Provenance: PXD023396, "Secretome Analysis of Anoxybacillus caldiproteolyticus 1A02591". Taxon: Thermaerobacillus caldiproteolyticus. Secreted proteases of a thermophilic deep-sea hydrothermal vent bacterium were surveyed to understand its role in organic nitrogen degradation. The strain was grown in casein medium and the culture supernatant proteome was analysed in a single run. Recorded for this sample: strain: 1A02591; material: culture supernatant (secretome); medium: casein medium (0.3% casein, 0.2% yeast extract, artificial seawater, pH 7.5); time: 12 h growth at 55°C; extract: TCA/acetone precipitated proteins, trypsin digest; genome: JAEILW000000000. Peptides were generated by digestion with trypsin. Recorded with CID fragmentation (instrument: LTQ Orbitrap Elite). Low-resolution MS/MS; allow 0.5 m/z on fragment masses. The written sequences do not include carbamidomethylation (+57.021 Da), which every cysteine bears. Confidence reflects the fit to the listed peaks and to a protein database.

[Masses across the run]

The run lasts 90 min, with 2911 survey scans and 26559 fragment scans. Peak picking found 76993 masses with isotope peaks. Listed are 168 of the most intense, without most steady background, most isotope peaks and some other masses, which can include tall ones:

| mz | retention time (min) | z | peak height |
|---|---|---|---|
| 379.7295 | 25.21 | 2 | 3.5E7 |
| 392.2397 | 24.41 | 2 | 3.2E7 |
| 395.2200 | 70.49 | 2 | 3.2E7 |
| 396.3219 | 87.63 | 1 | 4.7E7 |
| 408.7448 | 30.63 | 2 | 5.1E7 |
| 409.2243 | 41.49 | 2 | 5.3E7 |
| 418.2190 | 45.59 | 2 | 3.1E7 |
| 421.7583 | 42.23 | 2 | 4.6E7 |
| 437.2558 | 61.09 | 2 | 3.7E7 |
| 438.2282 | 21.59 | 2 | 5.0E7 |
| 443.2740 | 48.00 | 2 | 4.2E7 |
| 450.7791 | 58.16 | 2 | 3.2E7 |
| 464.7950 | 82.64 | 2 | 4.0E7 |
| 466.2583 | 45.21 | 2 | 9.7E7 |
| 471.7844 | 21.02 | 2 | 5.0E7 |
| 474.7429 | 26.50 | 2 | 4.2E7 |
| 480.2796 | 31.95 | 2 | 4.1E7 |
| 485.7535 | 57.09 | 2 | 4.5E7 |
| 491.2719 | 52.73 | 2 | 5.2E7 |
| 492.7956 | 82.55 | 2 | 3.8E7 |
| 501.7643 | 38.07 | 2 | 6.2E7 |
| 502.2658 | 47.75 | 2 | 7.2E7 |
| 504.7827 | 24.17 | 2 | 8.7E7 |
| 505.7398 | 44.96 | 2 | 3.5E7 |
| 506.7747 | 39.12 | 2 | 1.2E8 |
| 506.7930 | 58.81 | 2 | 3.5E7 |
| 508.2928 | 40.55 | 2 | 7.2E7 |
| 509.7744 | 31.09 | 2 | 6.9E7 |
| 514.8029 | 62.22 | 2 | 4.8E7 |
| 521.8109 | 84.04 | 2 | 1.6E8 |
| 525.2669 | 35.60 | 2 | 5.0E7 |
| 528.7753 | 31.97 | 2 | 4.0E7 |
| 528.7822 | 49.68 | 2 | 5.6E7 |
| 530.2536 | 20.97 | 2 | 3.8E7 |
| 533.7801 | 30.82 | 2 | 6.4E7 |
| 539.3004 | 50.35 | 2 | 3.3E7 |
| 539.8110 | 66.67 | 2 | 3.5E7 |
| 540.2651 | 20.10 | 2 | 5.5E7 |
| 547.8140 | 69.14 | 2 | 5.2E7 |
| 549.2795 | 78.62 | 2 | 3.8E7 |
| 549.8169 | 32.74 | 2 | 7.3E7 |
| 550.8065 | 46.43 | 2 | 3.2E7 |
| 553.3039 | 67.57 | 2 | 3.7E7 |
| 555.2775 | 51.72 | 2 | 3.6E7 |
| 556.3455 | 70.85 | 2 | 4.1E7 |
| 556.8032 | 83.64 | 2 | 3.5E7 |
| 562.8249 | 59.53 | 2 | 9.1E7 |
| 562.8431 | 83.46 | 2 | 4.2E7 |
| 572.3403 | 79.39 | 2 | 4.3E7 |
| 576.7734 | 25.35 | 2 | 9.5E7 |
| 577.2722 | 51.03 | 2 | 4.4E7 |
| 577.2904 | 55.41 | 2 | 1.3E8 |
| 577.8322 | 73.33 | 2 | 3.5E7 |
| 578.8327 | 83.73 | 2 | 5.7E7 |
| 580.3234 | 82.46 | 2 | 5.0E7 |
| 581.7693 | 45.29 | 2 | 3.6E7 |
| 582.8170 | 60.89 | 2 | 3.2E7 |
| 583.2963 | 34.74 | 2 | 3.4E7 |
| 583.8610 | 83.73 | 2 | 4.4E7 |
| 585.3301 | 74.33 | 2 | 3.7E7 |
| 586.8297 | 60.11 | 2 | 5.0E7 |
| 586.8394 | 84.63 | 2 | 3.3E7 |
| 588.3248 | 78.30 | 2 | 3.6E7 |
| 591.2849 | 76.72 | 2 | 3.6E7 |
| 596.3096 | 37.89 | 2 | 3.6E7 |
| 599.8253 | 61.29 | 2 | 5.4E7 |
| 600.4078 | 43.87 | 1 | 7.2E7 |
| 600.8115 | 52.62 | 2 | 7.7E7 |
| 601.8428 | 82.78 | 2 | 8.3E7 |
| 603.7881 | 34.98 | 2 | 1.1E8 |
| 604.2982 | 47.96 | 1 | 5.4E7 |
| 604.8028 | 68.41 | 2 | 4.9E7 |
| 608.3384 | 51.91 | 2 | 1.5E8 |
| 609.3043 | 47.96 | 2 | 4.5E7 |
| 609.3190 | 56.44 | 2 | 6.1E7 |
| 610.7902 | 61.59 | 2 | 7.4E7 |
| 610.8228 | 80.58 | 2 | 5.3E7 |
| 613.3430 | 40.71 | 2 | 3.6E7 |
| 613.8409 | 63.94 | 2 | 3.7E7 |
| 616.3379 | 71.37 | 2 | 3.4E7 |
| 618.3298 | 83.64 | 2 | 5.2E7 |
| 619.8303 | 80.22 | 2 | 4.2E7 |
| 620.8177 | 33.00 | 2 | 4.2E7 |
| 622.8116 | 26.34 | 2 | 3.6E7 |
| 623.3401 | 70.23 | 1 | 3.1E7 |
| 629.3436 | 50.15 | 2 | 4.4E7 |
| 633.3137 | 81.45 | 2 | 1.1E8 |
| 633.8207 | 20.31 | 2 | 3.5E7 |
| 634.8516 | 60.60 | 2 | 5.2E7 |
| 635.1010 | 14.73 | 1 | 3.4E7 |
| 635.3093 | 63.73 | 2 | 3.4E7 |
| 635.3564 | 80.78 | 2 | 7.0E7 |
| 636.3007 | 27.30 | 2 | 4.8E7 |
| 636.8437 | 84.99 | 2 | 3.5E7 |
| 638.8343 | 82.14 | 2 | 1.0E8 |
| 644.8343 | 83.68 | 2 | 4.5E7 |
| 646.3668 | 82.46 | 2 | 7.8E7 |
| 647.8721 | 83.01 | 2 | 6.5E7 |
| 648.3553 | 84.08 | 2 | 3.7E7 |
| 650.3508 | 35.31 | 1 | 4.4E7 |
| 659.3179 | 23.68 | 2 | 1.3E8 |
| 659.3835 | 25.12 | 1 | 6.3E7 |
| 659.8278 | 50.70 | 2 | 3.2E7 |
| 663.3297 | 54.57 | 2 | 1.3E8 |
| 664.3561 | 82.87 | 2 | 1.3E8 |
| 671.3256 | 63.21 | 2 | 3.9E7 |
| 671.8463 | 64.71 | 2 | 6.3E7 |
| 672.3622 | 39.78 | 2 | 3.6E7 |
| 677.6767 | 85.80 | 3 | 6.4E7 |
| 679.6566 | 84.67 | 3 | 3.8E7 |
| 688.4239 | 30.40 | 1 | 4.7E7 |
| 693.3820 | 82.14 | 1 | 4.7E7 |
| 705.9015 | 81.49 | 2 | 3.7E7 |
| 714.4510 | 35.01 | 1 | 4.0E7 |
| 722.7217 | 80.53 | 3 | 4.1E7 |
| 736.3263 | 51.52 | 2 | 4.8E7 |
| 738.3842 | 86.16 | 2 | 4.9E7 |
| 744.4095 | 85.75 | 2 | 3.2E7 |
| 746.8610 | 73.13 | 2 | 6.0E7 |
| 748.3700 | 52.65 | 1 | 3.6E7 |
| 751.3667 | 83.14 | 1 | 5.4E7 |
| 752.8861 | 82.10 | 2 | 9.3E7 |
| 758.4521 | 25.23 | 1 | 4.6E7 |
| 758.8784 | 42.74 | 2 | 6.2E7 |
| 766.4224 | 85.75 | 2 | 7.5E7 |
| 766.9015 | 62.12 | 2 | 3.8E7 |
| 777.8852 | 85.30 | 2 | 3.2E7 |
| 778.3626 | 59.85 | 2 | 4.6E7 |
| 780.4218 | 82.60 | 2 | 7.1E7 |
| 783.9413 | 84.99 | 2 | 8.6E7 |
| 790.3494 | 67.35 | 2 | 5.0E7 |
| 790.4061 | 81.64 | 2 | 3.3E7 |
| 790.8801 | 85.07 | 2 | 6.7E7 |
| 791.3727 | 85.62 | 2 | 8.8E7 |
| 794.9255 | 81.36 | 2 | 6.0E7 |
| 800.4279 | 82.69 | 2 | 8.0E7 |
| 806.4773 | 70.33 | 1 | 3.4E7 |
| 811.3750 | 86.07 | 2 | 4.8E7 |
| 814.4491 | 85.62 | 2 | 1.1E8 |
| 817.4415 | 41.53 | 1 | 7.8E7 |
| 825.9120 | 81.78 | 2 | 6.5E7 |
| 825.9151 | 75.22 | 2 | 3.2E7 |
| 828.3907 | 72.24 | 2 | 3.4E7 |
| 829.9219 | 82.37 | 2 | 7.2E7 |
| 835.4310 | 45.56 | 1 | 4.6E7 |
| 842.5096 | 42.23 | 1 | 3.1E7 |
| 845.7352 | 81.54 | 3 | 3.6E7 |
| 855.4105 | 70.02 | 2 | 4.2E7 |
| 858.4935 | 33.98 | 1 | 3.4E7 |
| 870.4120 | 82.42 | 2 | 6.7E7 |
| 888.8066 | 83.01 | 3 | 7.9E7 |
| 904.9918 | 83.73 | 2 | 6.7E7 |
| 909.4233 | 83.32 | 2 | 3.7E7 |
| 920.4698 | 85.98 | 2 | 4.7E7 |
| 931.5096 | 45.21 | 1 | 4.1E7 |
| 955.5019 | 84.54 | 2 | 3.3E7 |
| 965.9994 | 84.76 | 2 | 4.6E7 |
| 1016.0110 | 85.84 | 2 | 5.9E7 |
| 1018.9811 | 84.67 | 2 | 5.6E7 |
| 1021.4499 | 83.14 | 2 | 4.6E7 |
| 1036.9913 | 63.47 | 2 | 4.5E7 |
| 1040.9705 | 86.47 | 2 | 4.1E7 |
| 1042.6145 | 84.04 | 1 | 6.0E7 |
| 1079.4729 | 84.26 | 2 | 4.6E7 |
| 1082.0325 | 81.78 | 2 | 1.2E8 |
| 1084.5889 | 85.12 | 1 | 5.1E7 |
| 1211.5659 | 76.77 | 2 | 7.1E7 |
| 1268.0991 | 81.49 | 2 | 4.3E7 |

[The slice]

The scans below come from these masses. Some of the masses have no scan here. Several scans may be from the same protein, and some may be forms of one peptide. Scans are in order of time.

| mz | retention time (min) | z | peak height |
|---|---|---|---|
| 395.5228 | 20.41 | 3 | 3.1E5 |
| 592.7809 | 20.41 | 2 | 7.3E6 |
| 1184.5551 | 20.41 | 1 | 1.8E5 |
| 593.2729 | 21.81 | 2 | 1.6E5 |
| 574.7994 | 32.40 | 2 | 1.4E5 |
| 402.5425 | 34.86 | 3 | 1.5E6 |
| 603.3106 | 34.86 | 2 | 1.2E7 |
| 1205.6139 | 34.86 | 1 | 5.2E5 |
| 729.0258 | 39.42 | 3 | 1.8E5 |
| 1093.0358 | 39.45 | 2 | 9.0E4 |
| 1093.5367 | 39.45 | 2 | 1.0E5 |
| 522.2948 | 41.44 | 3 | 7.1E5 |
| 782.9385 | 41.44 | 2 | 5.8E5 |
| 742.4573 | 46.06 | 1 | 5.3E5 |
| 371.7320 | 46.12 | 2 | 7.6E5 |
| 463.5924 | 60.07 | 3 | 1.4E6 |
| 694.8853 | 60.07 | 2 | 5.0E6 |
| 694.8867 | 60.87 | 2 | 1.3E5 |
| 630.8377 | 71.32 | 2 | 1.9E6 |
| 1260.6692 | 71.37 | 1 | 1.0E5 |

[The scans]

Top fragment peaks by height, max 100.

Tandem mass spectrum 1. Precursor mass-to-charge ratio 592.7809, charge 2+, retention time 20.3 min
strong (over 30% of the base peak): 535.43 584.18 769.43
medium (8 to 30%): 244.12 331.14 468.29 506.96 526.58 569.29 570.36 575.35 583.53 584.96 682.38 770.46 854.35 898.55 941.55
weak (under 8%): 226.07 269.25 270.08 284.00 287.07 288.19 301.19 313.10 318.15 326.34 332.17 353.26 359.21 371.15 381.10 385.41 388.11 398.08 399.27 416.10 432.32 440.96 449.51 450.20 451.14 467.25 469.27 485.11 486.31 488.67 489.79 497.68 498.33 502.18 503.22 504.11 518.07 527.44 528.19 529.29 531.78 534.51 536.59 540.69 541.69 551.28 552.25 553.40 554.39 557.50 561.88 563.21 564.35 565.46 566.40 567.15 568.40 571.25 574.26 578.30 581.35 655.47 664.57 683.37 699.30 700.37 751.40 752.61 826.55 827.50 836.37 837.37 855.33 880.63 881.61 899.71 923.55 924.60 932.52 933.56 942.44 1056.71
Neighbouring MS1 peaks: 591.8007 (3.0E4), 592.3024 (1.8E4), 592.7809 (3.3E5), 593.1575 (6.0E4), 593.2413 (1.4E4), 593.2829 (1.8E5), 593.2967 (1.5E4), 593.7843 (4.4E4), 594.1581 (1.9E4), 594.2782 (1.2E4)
Fragment matches: 244.12 y2 +PK; 331.14 y3 +S; 468.29 y4 +H; 569.29 y5 +T; 682.38 y6 +L; 769.43 y7 +S; 898.55 y8 +E; 506.96 y9++ +N; 535.43 y10++ +G; 287.07 b3 +DGN; 416.10 b4 +E; 503.22 b5 +S; 854.35 b8 +LTH; 941.55 b9 +S; 313.10 y3-H2O; 551.28 y5-H2O; 751.40 y7-H2O; 836.37 b8-H2O; 388.11 a4; 584.18 prec-H2O++; 469.27 y4 iso1; 570.36 y5 iso1; 683.37 y6 iso1; 770.46 y7 iso1; 855.33 b8 iso1; 899.71 y8 iso1; 942.44 b9 iso1
Leading candidate: DGNESLTHSPK (99%)
Protein: Xaa-Pro aminopeptidase (HNR31_000184, A0A7V9Z3L7, Thermaerobacillus caldiproteolyticus)

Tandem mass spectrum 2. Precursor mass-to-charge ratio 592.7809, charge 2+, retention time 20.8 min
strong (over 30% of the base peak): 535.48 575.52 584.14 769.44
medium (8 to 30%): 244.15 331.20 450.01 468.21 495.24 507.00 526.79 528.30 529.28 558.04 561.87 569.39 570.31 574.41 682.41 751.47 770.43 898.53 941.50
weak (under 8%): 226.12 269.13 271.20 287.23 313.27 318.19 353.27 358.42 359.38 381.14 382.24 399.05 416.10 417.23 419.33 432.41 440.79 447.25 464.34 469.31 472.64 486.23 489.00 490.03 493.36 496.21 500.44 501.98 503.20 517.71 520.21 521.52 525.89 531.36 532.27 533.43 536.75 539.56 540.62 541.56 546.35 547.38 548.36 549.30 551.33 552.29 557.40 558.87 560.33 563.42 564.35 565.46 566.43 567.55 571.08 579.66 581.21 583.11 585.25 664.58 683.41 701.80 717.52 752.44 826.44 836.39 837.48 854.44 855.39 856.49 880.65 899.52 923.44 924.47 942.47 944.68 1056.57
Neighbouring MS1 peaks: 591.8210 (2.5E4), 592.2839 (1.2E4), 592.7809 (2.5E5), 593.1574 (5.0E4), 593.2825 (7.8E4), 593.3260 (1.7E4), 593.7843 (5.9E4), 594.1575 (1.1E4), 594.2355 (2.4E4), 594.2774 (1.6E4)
Same precursor as scan 1. Shared peaks include scan 1's y3, y4, y5, y6, y7, y8, y9++ and y10++.
Fragment matches: 244.15 y2 +PK; 331.20 y3 +S; 468.21 y4 +H; 569.39 y5 +T; 682.41 y6 +L; 769.44 y7 +S; 898.53 y8 +E; 450.01 y8++; 507.00 y9++ +N; 535.48 y10++ +G; 416.10 b4; 854.44 b8; 941.50 b9 +S; 551.33 y5-H2O; 552.29 y5-NH3; 751.47 y7-H2O; 269.13 b3-H2O; 399.05 b4-NH3; 486.23 b5-NH3; 836.39 b8-H2O; 923.44 b9-H2O; 924.47 b9-NH3; 584.14 prec-H2O++; 417.23 b4 iso1; 469.31 y4 iso1; 570.31 y5 iso1; 683.41 y6 iso1; 770.43 y7 iso1; 837.48 b8-H2O iso1; 855.39 b8 iso1; 899.52 y8 iso1; 942.47 b9 iso1
Leading candidate: DGNESLTHSPK (99%)
Protein: Xaa-Pro aminopeptidase (HNR31_000184, A0A7V9Z3L7, Thermaerobacillus caldiproteolyticus)

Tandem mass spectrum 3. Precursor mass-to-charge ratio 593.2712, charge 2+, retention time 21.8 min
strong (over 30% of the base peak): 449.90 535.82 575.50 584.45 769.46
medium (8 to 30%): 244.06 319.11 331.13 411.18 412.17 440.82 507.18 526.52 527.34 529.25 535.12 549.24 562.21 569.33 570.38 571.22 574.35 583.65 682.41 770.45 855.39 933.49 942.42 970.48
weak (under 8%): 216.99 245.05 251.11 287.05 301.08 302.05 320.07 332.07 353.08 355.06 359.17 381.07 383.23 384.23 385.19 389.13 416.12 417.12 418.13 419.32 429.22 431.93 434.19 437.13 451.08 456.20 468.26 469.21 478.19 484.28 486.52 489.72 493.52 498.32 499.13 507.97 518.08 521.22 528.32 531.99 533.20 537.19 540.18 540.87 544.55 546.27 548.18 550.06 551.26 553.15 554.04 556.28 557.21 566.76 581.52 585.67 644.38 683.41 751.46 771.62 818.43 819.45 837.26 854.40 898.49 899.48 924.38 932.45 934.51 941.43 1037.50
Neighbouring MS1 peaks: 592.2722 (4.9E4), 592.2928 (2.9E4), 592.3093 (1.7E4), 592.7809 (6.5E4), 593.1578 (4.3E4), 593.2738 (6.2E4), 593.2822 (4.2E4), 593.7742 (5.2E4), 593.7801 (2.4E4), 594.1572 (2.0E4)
Compared with scan 1, this peptide measures about 0.98 Da heavier. Recurring here: scan 1's y3, y4, y5, y6, y7, y8, y9++ and y10++.
Fragment matches: 244.06 y2 +PK; 331.13 y3 +S; 468.26 y4 +H; 569.33 y5 +T; 682.41 y6 +L; 769.46 y7 +S; 898.49 y8 +E; 449.90 y8++; 507.18 y9++ +N(deam); 535.82 y10++ +G; 855.39 b8; 942.42 b9 +S; 751.46 y7-H2O; 837.26 b8-H2O; 924.38 b9-H2O; 389.13 a4; 584.45 prec-H2O++; 469.21 y4 iso1; 570.38 y5 iso1; 683.41 y6 iso1; 770.45 y7 iso1; 899.48 y8 iso1
Leading candidate: DGN(deam)ESLTHSPK (98%)
Protein: Xaa-Pro aminopeptidase (HNR31_000184, A0A7V9Z3L7, Thermaerobacillus caldiproteolyticus)

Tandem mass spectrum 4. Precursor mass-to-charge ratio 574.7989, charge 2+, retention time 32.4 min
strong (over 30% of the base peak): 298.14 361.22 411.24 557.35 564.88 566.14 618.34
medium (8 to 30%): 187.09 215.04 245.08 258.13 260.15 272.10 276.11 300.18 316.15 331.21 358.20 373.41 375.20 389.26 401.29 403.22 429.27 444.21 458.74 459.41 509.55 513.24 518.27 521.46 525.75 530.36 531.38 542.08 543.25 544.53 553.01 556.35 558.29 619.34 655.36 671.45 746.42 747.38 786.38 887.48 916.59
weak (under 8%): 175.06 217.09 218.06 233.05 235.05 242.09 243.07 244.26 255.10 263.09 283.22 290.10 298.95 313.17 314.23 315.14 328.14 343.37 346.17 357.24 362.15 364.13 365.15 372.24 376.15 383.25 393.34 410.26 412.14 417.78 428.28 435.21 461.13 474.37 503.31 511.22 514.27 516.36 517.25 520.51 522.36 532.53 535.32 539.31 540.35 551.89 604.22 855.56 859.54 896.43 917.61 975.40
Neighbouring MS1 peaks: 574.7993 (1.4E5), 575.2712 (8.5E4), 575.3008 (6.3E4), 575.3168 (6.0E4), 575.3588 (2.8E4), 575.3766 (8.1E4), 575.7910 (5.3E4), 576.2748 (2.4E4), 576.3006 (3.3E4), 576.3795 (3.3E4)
Fragment matches: 175.06 y1 +R; 521.46 y5; 618.34 y6 +P; 746.42 y7 +K; 859.54 y8 +I; 916.59 y9 +G; 458.74 y9++; 509.55 y10++ +T; 233.05 b2 +MT; 290.10 b3 +G; 403.22 b4 +I; 531.38 b5 +K; 316.15 y3-NH3; 272.10 b3-H2O; 513.24 b5-H2O; 375.20 a4; 215.04 b2-H2O or y2-NH3; 566.14 prec-H2O++; 532.53 b5 iso1; 619.34 y6 iso1; 747.38 y7 iso1
Leading candidate: MTGIKPGMTGR (99%)
Protein: Xaa-Pro aminopeptidase (HNR31_000184, A0A7V9Z3L7, Thermaerobacillus caldiproteolyticus)

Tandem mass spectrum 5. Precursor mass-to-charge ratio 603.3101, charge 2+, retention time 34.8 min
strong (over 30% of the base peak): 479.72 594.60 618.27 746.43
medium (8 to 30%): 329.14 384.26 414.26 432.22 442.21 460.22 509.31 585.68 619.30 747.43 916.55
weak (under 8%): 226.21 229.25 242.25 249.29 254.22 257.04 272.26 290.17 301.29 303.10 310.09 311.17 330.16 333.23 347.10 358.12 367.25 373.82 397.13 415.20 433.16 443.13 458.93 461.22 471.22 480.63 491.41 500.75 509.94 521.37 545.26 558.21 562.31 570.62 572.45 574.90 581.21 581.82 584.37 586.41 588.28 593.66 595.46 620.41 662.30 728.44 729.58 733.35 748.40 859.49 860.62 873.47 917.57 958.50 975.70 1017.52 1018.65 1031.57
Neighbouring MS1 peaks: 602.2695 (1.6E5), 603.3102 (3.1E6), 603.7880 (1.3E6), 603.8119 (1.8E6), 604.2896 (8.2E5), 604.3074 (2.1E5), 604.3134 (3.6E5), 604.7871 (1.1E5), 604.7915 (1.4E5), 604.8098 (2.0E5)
Relative to scan 4, the neutral mass is about 57.02 Da heavier. The peaks in common include scan 4's y5, y6, y7, y8, y9, y9++ and y10++. Moved by the same mass: that scan's b2 to 290.17 (b3 here), b3 to 347.10 (b4 here), b4 to 460.22 (b5 here), b5 to 588.28 (b6 here).
Fragment matches: 333.23 y3 +TGR; 521.37 y5 +GM; 618.27 y6 +P; 746.43 y7 +K; 373.82 y7++; 859.49 y8 +I; 916.55 y9 +G; 458.93 y9++; 1017.52 y10 +T; 509.31 y10++; 574.90 y11++ +M; 290.17 b3 +GMT; 347.10 b4 +G; 460.22 b5 +I; 588.28 b6 +K; 873.47 b9 +PGM; 329.14 b4-H2O; 442.21 b5-H2O; 432.22 a5; 594.60 prec-H2O++; 443.13 b5-H2O iso1; 461.22 b5 iso1; 619.30 y6 iso1; 747.43 y7 iso1; 860.62 y8 iso1; 917.57 y9 iso1; 1018.65 y10 iso1
Leading candidate: GMTGIKPGMTGR (99%)
Protein: Xaa-Pro aminopeptidase (HNR31_000184, A0A7V9Z3L7, Thermaerobacillus caldiproteolyticus)

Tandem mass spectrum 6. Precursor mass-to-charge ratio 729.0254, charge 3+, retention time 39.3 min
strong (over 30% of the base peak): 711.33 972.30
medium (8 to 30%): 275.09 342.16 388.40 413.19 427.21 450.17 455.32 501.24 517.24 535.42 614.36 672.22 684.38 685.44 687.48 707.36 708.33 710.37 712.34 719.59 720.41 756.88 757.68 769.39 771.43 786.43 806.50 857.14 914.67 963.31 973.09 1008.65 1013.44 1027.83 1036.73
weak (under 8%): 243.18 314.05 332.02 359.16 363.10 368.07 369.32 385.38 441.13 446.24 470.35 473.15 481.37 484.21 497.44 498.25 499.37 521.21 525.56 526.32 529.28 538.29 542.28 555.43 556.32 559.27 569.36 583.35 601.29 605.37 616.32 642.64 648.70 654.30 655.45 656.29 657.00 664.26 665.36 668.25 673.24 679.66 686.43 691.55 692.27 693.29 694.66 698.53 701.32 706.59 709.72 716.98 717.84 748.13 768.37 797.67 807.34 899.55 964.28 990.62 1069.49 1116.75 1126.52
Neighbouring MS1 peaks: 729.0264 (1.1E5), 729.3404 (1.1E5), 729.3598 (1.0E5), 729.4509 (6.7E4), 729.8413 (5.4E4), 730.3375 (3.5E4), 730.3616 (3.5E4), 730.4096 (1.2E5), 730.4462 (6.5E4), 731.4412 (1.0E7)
Compared with scan 1, this peptide measures about 1000.51 Da heavier. Shared peaks include that scan's y5, y7 and y10++.
Fragment matches: 569.36 y5; 769.39 y7 +SL; 1069.49 y10 +GNE; 535.42 y10++; 707.36 y13++ +TKD; 756.88 y14++ +V; 806.50 y15++ +V; 857.14 y16++ +T; 914.67 y17++ +D; 972.30 y18++ +D; 1036.73 y19++ +E; 243.18 b2 +IE; 473.15 b4 +DD; 501.24 b9++; 450.17 y4-H2O or y8++
Leading candidate: IEDDTVVTKDGNESLTHSPK (99%)
Protein: Xaa-Pro aminopeptidase (HNR31_000184, A0A7V9Z3L7, Thermaerobacillus caldiproteolyticus)

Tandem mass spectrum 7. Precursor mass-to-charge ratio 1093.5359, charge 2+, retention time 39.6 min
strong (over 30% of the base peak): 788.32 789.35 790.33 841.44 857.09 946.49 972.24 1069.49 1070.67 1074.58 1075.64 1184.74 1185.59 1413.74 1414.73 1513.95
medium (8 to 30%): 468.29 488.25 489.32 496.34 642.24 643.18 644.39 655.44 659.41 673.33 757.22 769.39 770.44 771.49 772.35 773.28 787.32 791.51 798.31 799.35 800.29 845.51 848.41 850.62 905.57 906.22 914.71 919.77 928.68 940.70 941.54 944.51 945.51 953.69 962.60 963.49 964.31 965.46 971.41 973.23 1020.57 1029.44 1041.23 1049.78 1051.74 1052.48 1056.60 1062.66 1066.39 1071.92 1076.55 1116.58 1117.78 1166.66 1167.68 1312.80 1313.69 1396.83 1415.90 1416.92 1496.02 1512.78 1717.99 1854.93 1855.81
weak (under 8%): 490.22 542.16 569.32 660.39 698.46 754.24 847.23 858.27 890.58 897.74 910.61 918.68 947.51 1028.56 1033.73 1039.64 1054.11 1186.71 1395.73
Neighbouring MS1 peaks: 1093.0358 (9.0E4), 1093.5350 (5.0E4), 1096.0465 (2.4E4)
Fragment matches: 468.29 y4; 569.32 y5 +T; 769.39 y7 +SL; 1069.49 y10 +GNE; 1184.74 y11 +D; 1312.80 y12 +K; 1413.74 y13 +T; 1512.78 y14 +V; 857.09 y16++ +TV; 914.71 y17++ +D; 972.24 y18++ +D; 673.33 b6; 1116.58 b10; 644.39 b12++ +GN; 1717.99 b16; 1854.93 b17 +H; 1395.73 y13-H2O; 698.46 y13-H2O++; 845.51 a8; 1070.67 y10 iso1; 1117.78 b10 iso1; 1185.59 y11 iso1; 1313.69 y12 iso1; 1414.73 y13 iso1; 1513.95 y14 iso1; 1855.81 b17 iso1
Leading candidate: IEDDTVVTKDGNESLTHSPK picked at isotope +1 (99%)
Protein: Xaa-Pro aminopeptidase (HNR31_000184, A0A7V9Z3L7, Thermaerobacillus caldiproteolyticus)

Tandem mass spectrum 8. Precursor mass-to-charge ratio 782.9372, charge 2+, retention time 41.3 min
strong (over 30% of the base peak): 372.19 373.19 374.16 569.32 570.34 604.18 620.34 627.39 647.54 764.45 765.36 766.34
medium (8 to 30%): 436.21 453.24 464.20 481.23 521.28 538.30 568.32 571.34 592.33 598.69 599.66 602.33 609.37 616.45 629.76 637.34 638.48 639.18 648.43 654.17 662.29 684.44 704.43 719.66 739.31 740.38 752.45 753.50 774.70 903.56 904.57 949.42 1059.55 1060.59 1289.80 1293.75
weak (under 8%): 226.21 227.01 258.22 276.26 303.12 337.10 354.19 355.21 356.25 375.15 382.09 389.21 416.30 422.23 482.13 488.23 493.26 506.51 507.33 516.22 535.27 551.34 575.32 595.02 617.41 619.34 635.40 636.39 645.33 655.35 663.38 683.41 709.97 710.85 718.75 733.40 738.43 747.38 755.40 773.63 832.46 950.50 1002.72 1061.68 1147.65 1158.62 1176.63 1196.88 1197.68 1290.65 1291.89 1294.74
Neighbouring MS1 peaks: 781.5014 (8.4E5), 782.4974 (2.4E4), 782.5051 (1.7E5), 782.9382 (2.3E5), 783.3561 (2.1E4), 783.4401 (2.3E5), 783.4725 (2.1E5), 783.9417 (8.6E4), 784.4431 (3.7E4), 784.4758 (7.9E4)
Fragment matches: 276.26 y2 +EK; 389.21 y3 +I; 616.45 y5 +KV; 832.46 y7 +TD; 903.56 y8 +A; 1002.72 y9 +V; 1293.75 y12 +PHG; 647.54 y12++; 662.29 b7; 733.40 b8 +A; 949.42 b10 +TD; 1176.63 b12 +KV; 1289.80 b13 +I; 258.22 y2-H2O; 372.19 y3-NH3; 1158.62 b12-H2O; 535.27 a6; 1059.55 y10 or b11-H2O; 617.41 y5 iso1; 663.38 b7 iso1; 904.57 y8 iso1; 950.50 b10 iso1; 1290.65 b13 iso1; 1294.74 y12 iso1
Leading candidate: SALPHGVATDKVIEK (99%)
Protein: Xaa-Pro aminopeptidase (HNR31_000184, A0A7V9Z3L7, Thermaerobacillus caldiproteolyticus)

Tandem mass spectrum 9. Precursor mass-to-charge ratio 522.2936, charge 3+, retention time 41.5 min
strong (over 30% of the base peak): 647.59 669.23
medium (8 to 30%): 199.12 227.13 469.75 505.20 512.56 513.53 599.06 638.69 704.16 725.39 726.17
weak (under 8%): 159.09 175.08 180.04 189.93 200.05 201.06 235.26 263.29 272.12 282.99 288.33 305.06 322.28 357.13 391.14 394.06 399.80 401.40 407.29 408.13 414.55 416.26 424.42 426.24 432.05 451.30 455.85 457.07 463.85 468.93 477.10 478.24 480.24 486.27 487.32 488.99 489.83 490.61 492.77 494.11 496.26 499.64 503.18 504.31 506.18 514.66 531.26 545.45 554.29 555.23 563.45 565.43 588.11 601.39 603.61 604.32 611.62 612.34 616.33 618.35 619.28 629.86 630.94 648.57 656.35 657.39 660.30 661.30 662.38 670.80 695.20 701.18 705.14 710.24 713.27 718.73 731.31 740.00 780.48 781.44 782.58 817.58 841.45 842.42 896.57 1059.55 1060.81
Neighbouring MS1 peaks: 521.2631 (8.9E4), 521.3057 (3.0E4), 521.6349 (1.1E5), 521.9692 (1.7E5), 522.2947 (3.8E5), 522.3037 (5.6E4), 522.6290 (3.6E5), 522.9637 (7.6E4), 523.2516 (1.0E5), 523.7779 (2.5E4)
Fragment matches: 731.31 y6; 599.06 y11++; 647.59 y12++ +P; 704.16 y13++ +L; 469.75 y13+++; 272.12 b3 +SAL; 638.69 y12-H2O++ or y12-NH3++
Leading candidate: SALPHGVATDKVIEK (98%)
Protein: Xaa-Pro aminopeptidase (HNR31_000184, A0A7V9Z3L7, Thermaerobacillus caldiproteolyticus)

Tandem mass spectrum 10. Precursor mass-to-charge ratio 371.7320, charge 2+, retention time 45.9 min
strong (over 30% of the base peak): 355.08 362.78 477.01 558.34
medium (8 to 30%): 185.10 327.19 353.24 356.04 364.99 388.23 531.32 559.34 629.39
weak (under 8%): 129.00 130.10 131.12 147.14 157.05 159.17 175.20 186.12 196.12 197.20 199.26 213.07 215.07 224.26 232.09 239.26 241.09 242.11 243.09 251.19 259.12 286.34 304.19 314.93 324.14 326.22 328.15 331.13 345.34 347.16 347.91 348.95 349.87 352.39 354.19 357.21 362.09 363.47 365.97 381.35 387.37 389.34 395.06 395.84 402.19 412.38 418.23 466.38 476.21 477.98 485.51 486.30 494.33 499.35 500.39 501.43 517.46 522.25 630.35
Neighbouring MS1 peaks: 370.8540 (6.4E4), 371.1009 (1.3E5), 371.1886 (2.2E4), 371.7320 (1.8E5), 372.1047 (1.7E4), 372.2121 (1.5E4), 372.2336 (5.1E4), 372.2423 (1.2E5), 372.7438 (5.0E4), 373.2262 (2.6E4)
Fragment matches: 175.20 y1 +R; 331.13 y3 +GV; 388.23 y4 +G; 501.43 y5 +L; 558.34 y6 +G; 629.39 y7 +A; 185.10 b2 +IA; 242.11 b3 +G; 355.08 b4 +L; 327.19 a4; 362.78 prec-H2O++; 356.04 b4 iso1; 389.34 y4 iso1; 559.34 y6 iso1; 630.35 y7 iso1
Leading candidate: IAGLGGVR (99%)
Protein: Xaa-Pro aminopeptidase (HNR31_000184, A0A7V9Z3L7, Thermaerobacillus caldiproteolyticus)

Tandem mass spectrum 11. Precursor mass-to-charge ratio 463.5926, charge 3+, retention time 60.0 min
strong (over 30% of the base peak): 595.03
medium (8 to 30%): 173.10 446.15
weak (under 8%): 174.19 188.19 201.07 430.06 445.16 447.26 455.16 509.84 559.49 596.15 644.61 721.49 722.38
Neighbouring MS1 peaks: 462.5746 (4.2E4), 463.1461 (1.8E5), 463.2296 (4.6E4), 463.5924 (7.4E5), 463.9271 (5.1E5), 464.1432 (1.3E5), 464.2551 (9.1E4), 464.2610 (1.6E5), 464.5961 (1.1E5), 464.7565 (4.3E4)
Fragment matches: 509.84 y9++; 559.49 y10++ +V; 595.03 y11++ +A; 201.07 b2 +TV; 173.10 a2
Leading candidate: TVAVGEISDELKK (90%)
Protein: Xaa-Pro aminopeptidase (HNR31_000184, A0A7V9Z3L7, Thermaerobacillus caldiproteolyticus)

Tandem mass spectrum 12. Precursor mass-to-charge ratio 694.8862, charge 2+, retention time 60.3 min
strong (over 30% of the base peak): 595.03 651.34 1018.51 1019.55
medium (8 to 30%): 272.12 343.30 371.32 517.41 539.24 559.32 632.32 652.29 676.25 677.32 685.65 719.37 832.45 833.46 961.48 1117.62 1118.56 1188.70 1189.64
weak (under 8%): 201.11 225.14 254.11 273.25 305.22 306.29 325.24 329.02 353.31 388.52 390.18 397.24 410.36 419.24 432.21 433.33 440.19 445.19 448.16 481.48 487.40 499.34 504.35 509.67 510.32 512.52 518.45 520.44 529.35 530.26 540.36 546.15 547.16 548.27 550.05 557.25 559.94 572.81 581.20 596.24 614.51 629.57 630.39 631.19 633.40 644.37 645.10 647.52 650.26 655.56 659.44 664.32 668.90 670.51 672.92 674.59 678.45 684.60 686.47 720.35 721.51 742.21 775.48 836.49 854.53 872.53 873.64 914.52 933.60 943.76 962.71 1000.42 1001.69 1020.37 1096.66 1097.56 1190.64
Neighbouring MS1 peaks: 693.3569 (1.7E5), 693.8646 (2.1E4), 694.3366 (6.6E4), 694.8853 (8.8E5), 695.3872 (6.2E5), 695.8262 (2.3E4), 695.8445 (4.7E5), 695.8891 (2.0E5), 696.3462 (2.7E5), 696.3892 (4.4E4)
The same neutral mass as scan 11, at another charge and at about the same time. The peaks in common include that scan's b2, y10++ and y11++.
Fragment matches: 517.41 y4; 632.32 y5 +D; 719.37 y6 +S; 832.45 y7 +I; 961.48 y8 +E; 1018.51 y9 +G; 1117.62 y10 +V; 559.32 y10++; 1188.70 y11 +A; 595.03 y11++; 644.37 y12++ +V; 201.11 b2 +TV; 272.12 b3 +A; 557.25 b6 +VGE; 872.53 b9 +ISD; 499.34 y4-H2O; 1000.42 y9-H2O; 254.11 b3-H2O; 539.24 b6-H2O; 343.30 a4; 371.32 b4 or y3-NH3; 685.65 prec-H2O++; 518.45 y4 iso1; 540.36 b6-H2O iso1; 633.40 y5 iso1; 720.35 y6 iso1; 833.46 y7 iso1; 873.64 b9 iso1; 1019.55 y9 iso1; 1118.56 y10 iso1; 1189.64 y11 iso1
Leading candidate: TVAVGEISDELKK (99%)
Protein: Xaa-Pro aminopeptidase (HNR31_000184, A0A7V9Z3L7, Thermaerobacillus caldiproteolyticus)

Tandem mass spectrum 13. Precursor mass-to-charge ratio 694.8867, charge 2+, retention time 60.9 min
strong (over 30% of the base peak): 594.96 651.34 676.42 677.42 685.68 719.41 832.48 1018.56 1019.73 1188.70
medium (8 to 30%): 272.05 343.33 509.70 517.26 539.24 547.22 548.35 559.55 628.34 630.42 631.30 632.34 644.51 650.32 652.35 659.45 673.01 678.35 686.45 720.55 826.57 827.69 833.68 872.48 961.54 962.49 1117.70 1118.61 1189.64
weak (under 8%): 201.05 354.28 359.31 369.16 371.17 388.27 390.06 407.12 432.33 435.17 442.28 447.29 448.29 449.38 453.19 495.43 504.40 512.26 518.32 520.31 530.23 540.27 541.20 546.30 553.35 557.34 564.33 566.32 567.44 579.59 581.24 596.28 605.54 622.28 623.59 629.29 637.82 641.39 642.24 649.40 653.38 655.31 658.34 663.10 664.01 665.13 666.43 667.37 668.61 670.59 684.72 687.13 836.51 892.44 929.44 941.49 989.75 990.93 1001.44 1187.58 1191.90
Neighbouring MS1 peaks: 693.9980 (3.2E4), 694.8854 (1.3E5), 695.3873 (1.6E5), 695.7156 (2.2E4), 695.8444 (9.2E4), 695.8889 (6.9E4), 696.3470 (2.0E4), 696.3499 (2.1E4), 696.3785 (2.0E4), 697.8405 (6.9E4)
The same precursor as scan 12. Recurring here: scan 12's y7, y8, y9, y10, y10++, y11, y11++ and y12++.
Fragment matches: 388.27 y3 +LKK; 517.26 y4 +E; 632.34 y5 +D; 719.41 y6 +S; 832.48 y7 +I; 961.54 y8 +E; 1018.56 y9 +G; 509.70 y9++; 1117.70 y10 +V; 559.55 y10++; 1188.70 y11 +A; 594.96 y11++; 644.51 y12++ +V; 201.05 b2 +TV; 272.05 b3 +A; 371.17 b4 +V; 557.34 b6 +GE; 872.48 b9 +ISD; 539.24 b6-H2O; 343.33 a4; 685.68 prec-H2O++; 518.32 y4 iso1; 540.27 b6-H2O iso1; 720.55 y6 iso1; 962.49 y8 iso1; 1019.73 y9 iso1; 1118.61 y10 iso1; 1189.64 y11 iso1
Leading candidate: TVAVGEISDELKK (99%)
Protein: Xaa-Pro aminopeptidase (HNR31_000184, A0A7V9Z3L7, Thermaerobacillus caldiproteolyticus)

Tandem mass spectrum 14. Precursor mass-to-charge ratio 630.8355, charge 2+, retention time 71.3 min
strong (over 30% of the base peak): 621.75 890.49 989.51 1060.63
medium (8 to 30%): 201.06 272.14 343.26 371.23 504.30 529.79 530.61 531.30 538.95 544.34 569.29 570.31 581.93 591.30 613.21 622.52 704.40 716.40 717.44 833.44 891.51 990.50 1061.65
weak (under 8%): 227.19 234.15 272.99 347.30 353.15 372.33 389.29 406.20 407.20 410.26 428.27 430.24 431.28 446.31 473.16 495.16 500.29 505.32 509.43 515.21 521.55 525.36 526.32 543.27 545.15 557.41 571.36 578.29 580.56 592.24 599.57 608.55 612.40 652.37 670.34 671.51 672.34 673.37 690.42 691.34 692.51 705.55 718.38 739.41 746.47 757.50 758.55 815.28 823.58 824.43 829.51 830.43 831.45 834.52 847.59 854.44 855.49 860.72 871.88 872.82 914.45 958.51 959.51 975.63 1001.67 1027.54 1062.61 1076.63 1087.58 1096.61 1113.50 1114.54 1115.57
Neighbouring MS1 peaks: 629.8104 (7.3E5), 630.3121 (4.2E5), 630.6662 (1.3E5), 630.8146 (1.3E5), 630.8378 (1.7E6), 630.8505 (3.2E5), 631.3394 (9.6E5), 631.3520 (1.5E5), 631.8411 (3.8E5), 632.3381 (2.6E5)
Compared with scan 12, the neutral mass is about 128.10 Da lighter. Shared peaks include that scan's b2, b3 and b6. Shifted by that mass: scan 12's y4 to 389.29 (y3 here), y5 to 504.30 (y4 here), y6 to 591.30 (y5 here), y7 to 704.40 (y6 here), y8 to 833.44 (y7 here).
Fragment matches: 389.29 y3 +ELK; 504.30 y4 +D; 591.30 y5 +S; 704.40 y6 +I; 833.44 y7 +E; 890.49 y8 +G; 989.51 y9 +V; 1060.63 y10 +A; 201.06 b2 +TV; 272.14 b3 +A; 371.23 b4 +V; 428.27 b5 +G; 557.41 b6 +E; 670.34 b7 +I; 757.50 b8 +S; 1114.54 b11 +DEL; 410.26 b5-H2O; 652.37 b7-H2O; 739.41 b8-H2O; 854.44 b9-H2O; 1096.61 b11-H2O; 343.26 a4; 621.75 prec-H2O++; 372.33 b4 iso1; 505.32 y4 iso1; 592.24 y5 iso1; 671.51 b7 iso1; 705.55 y6 iso1; 758.55 b8 iso1; 834.52 y7 iso1; 855.49 b9-H2O iso1; 891.51 y8 iso1; 990.50 y9 iso1; 1061.65 y10 iso1; 1115.57 b11 iso1
Leading candidate: TVAVGEISDELK (99%)
Protein: Xaa-Pro aminopeptidase (HNR31_000184, A0A7V9Z3L7, Thermaerobacillus caldiproteolyticus)

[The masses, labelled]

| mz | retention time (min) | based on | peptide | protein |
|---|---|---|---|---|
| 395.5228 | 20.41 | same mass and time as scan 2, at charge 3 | DGNESLTHSPK | Xaa-Pro aminopeptidase (A0A7V9Z3L7) |
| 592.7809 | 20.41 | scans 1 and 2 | DGNESLTHSPK | Xaa-Pro aminopeptidase (A0A7V9Z3L7) |
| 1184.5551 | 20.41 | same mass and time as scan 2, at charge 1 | DGNESLTHSPK | Xaa-Pro aminopeptidase (A0A7V9Z3L7) |
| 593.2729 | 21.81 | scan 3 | DGN(deam)ESLTHSPK | Xaa-Pro aminopeptidase (A0A7V9Z3L7) |
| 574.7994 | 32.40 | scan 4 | MTGIKPGMTGR | Xaa-Pro aminopeptidase (A0A7V9Z3L7) |
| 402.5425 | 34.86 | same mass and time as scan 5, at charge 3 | GMTGIKPGMTGR | Xaa-Pro aminopeptidase (A0A7V9Z3L7) |
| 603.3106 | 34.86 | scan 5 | GMTGIKPGMTGR | Xaa-Pro aminopeptidase (A0A7V9Z3L7) |
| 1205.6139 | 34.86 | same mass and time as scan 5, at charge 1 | GMTGIKPGMTGR | Xaa-Pro aminopeptidase (A0A7V9Z3L7) |
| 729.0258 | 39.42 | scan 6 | IEDDTVVTKDGNESLTHSPK | Xaa-Pro aminopeptidase (A0A7V9Z3L7) |
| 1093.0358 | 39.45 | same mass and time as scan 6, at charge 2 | IEDDTVVTKDGNESLTHSPK | Xaa-Pro aminopeptidase (A0A7V9Z3L7) |
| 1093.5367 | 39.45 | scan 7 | IEDDTVVTKDGNESLTHSPK picked at isotope +1 | Xaa-Pro aminopeptidase (A0A7V9Z3L7) |
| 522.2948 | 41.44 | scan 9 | SALPHGVATDKVIEK | Xaa-Pro aminopeptidase (A0A7V9Z3L7) |
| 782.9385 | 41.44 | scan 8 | SALPHGVATDKVIEK | Xaa-Pro aminopeptidase (A0A7V9Z3L7) |
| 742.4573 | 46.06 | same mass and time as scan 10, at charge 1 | IAGLGGVR | Xaa-Pro aminopeptidase (A0A7V9Z3L7) |
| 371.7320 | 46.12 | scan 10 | IAGLGGVR | Xaa-Pro aminopeptidase (A0A7V9Z3L7) |
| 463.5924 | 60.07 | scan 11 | TVAVGEISDELKK | Xaa-Pro aminopeptidase (A0A7V9Z3L7) |
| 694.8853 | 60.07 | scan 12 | TVAVGEISDELKK | Xaa-Pro aminopeptidase (A0A7V9Z3L7) |
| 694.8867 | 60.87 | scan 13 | TVAVGEISDELKK | Xaa-Pro aminopeptidase (A0A7V9Z3L7) |
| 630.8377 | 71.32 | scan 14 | TVAVGEISDELK | Xaa-Pro aminopeptidase (A0A7V9Z3L7) |
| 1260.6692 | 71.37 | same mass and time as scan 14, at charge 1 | TVAVGEISDELK | Xaa-Pro aminopeptidase (A0A7V9Z3L7) |

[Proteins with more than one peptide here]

- Scans 1, 2, 3, 4, 5, 6, 7, 8, 9, 10, 11, 12, 13 and 14: 8 peptides of Xaa-Pro aminopeptidase (HNR31_000184, A0A7V9Z3L7, Thermaerobacillus caldiproteolyticus). These scans cover residues 191-205, 227-239, 251-262 and 321-348 of its 353 residues.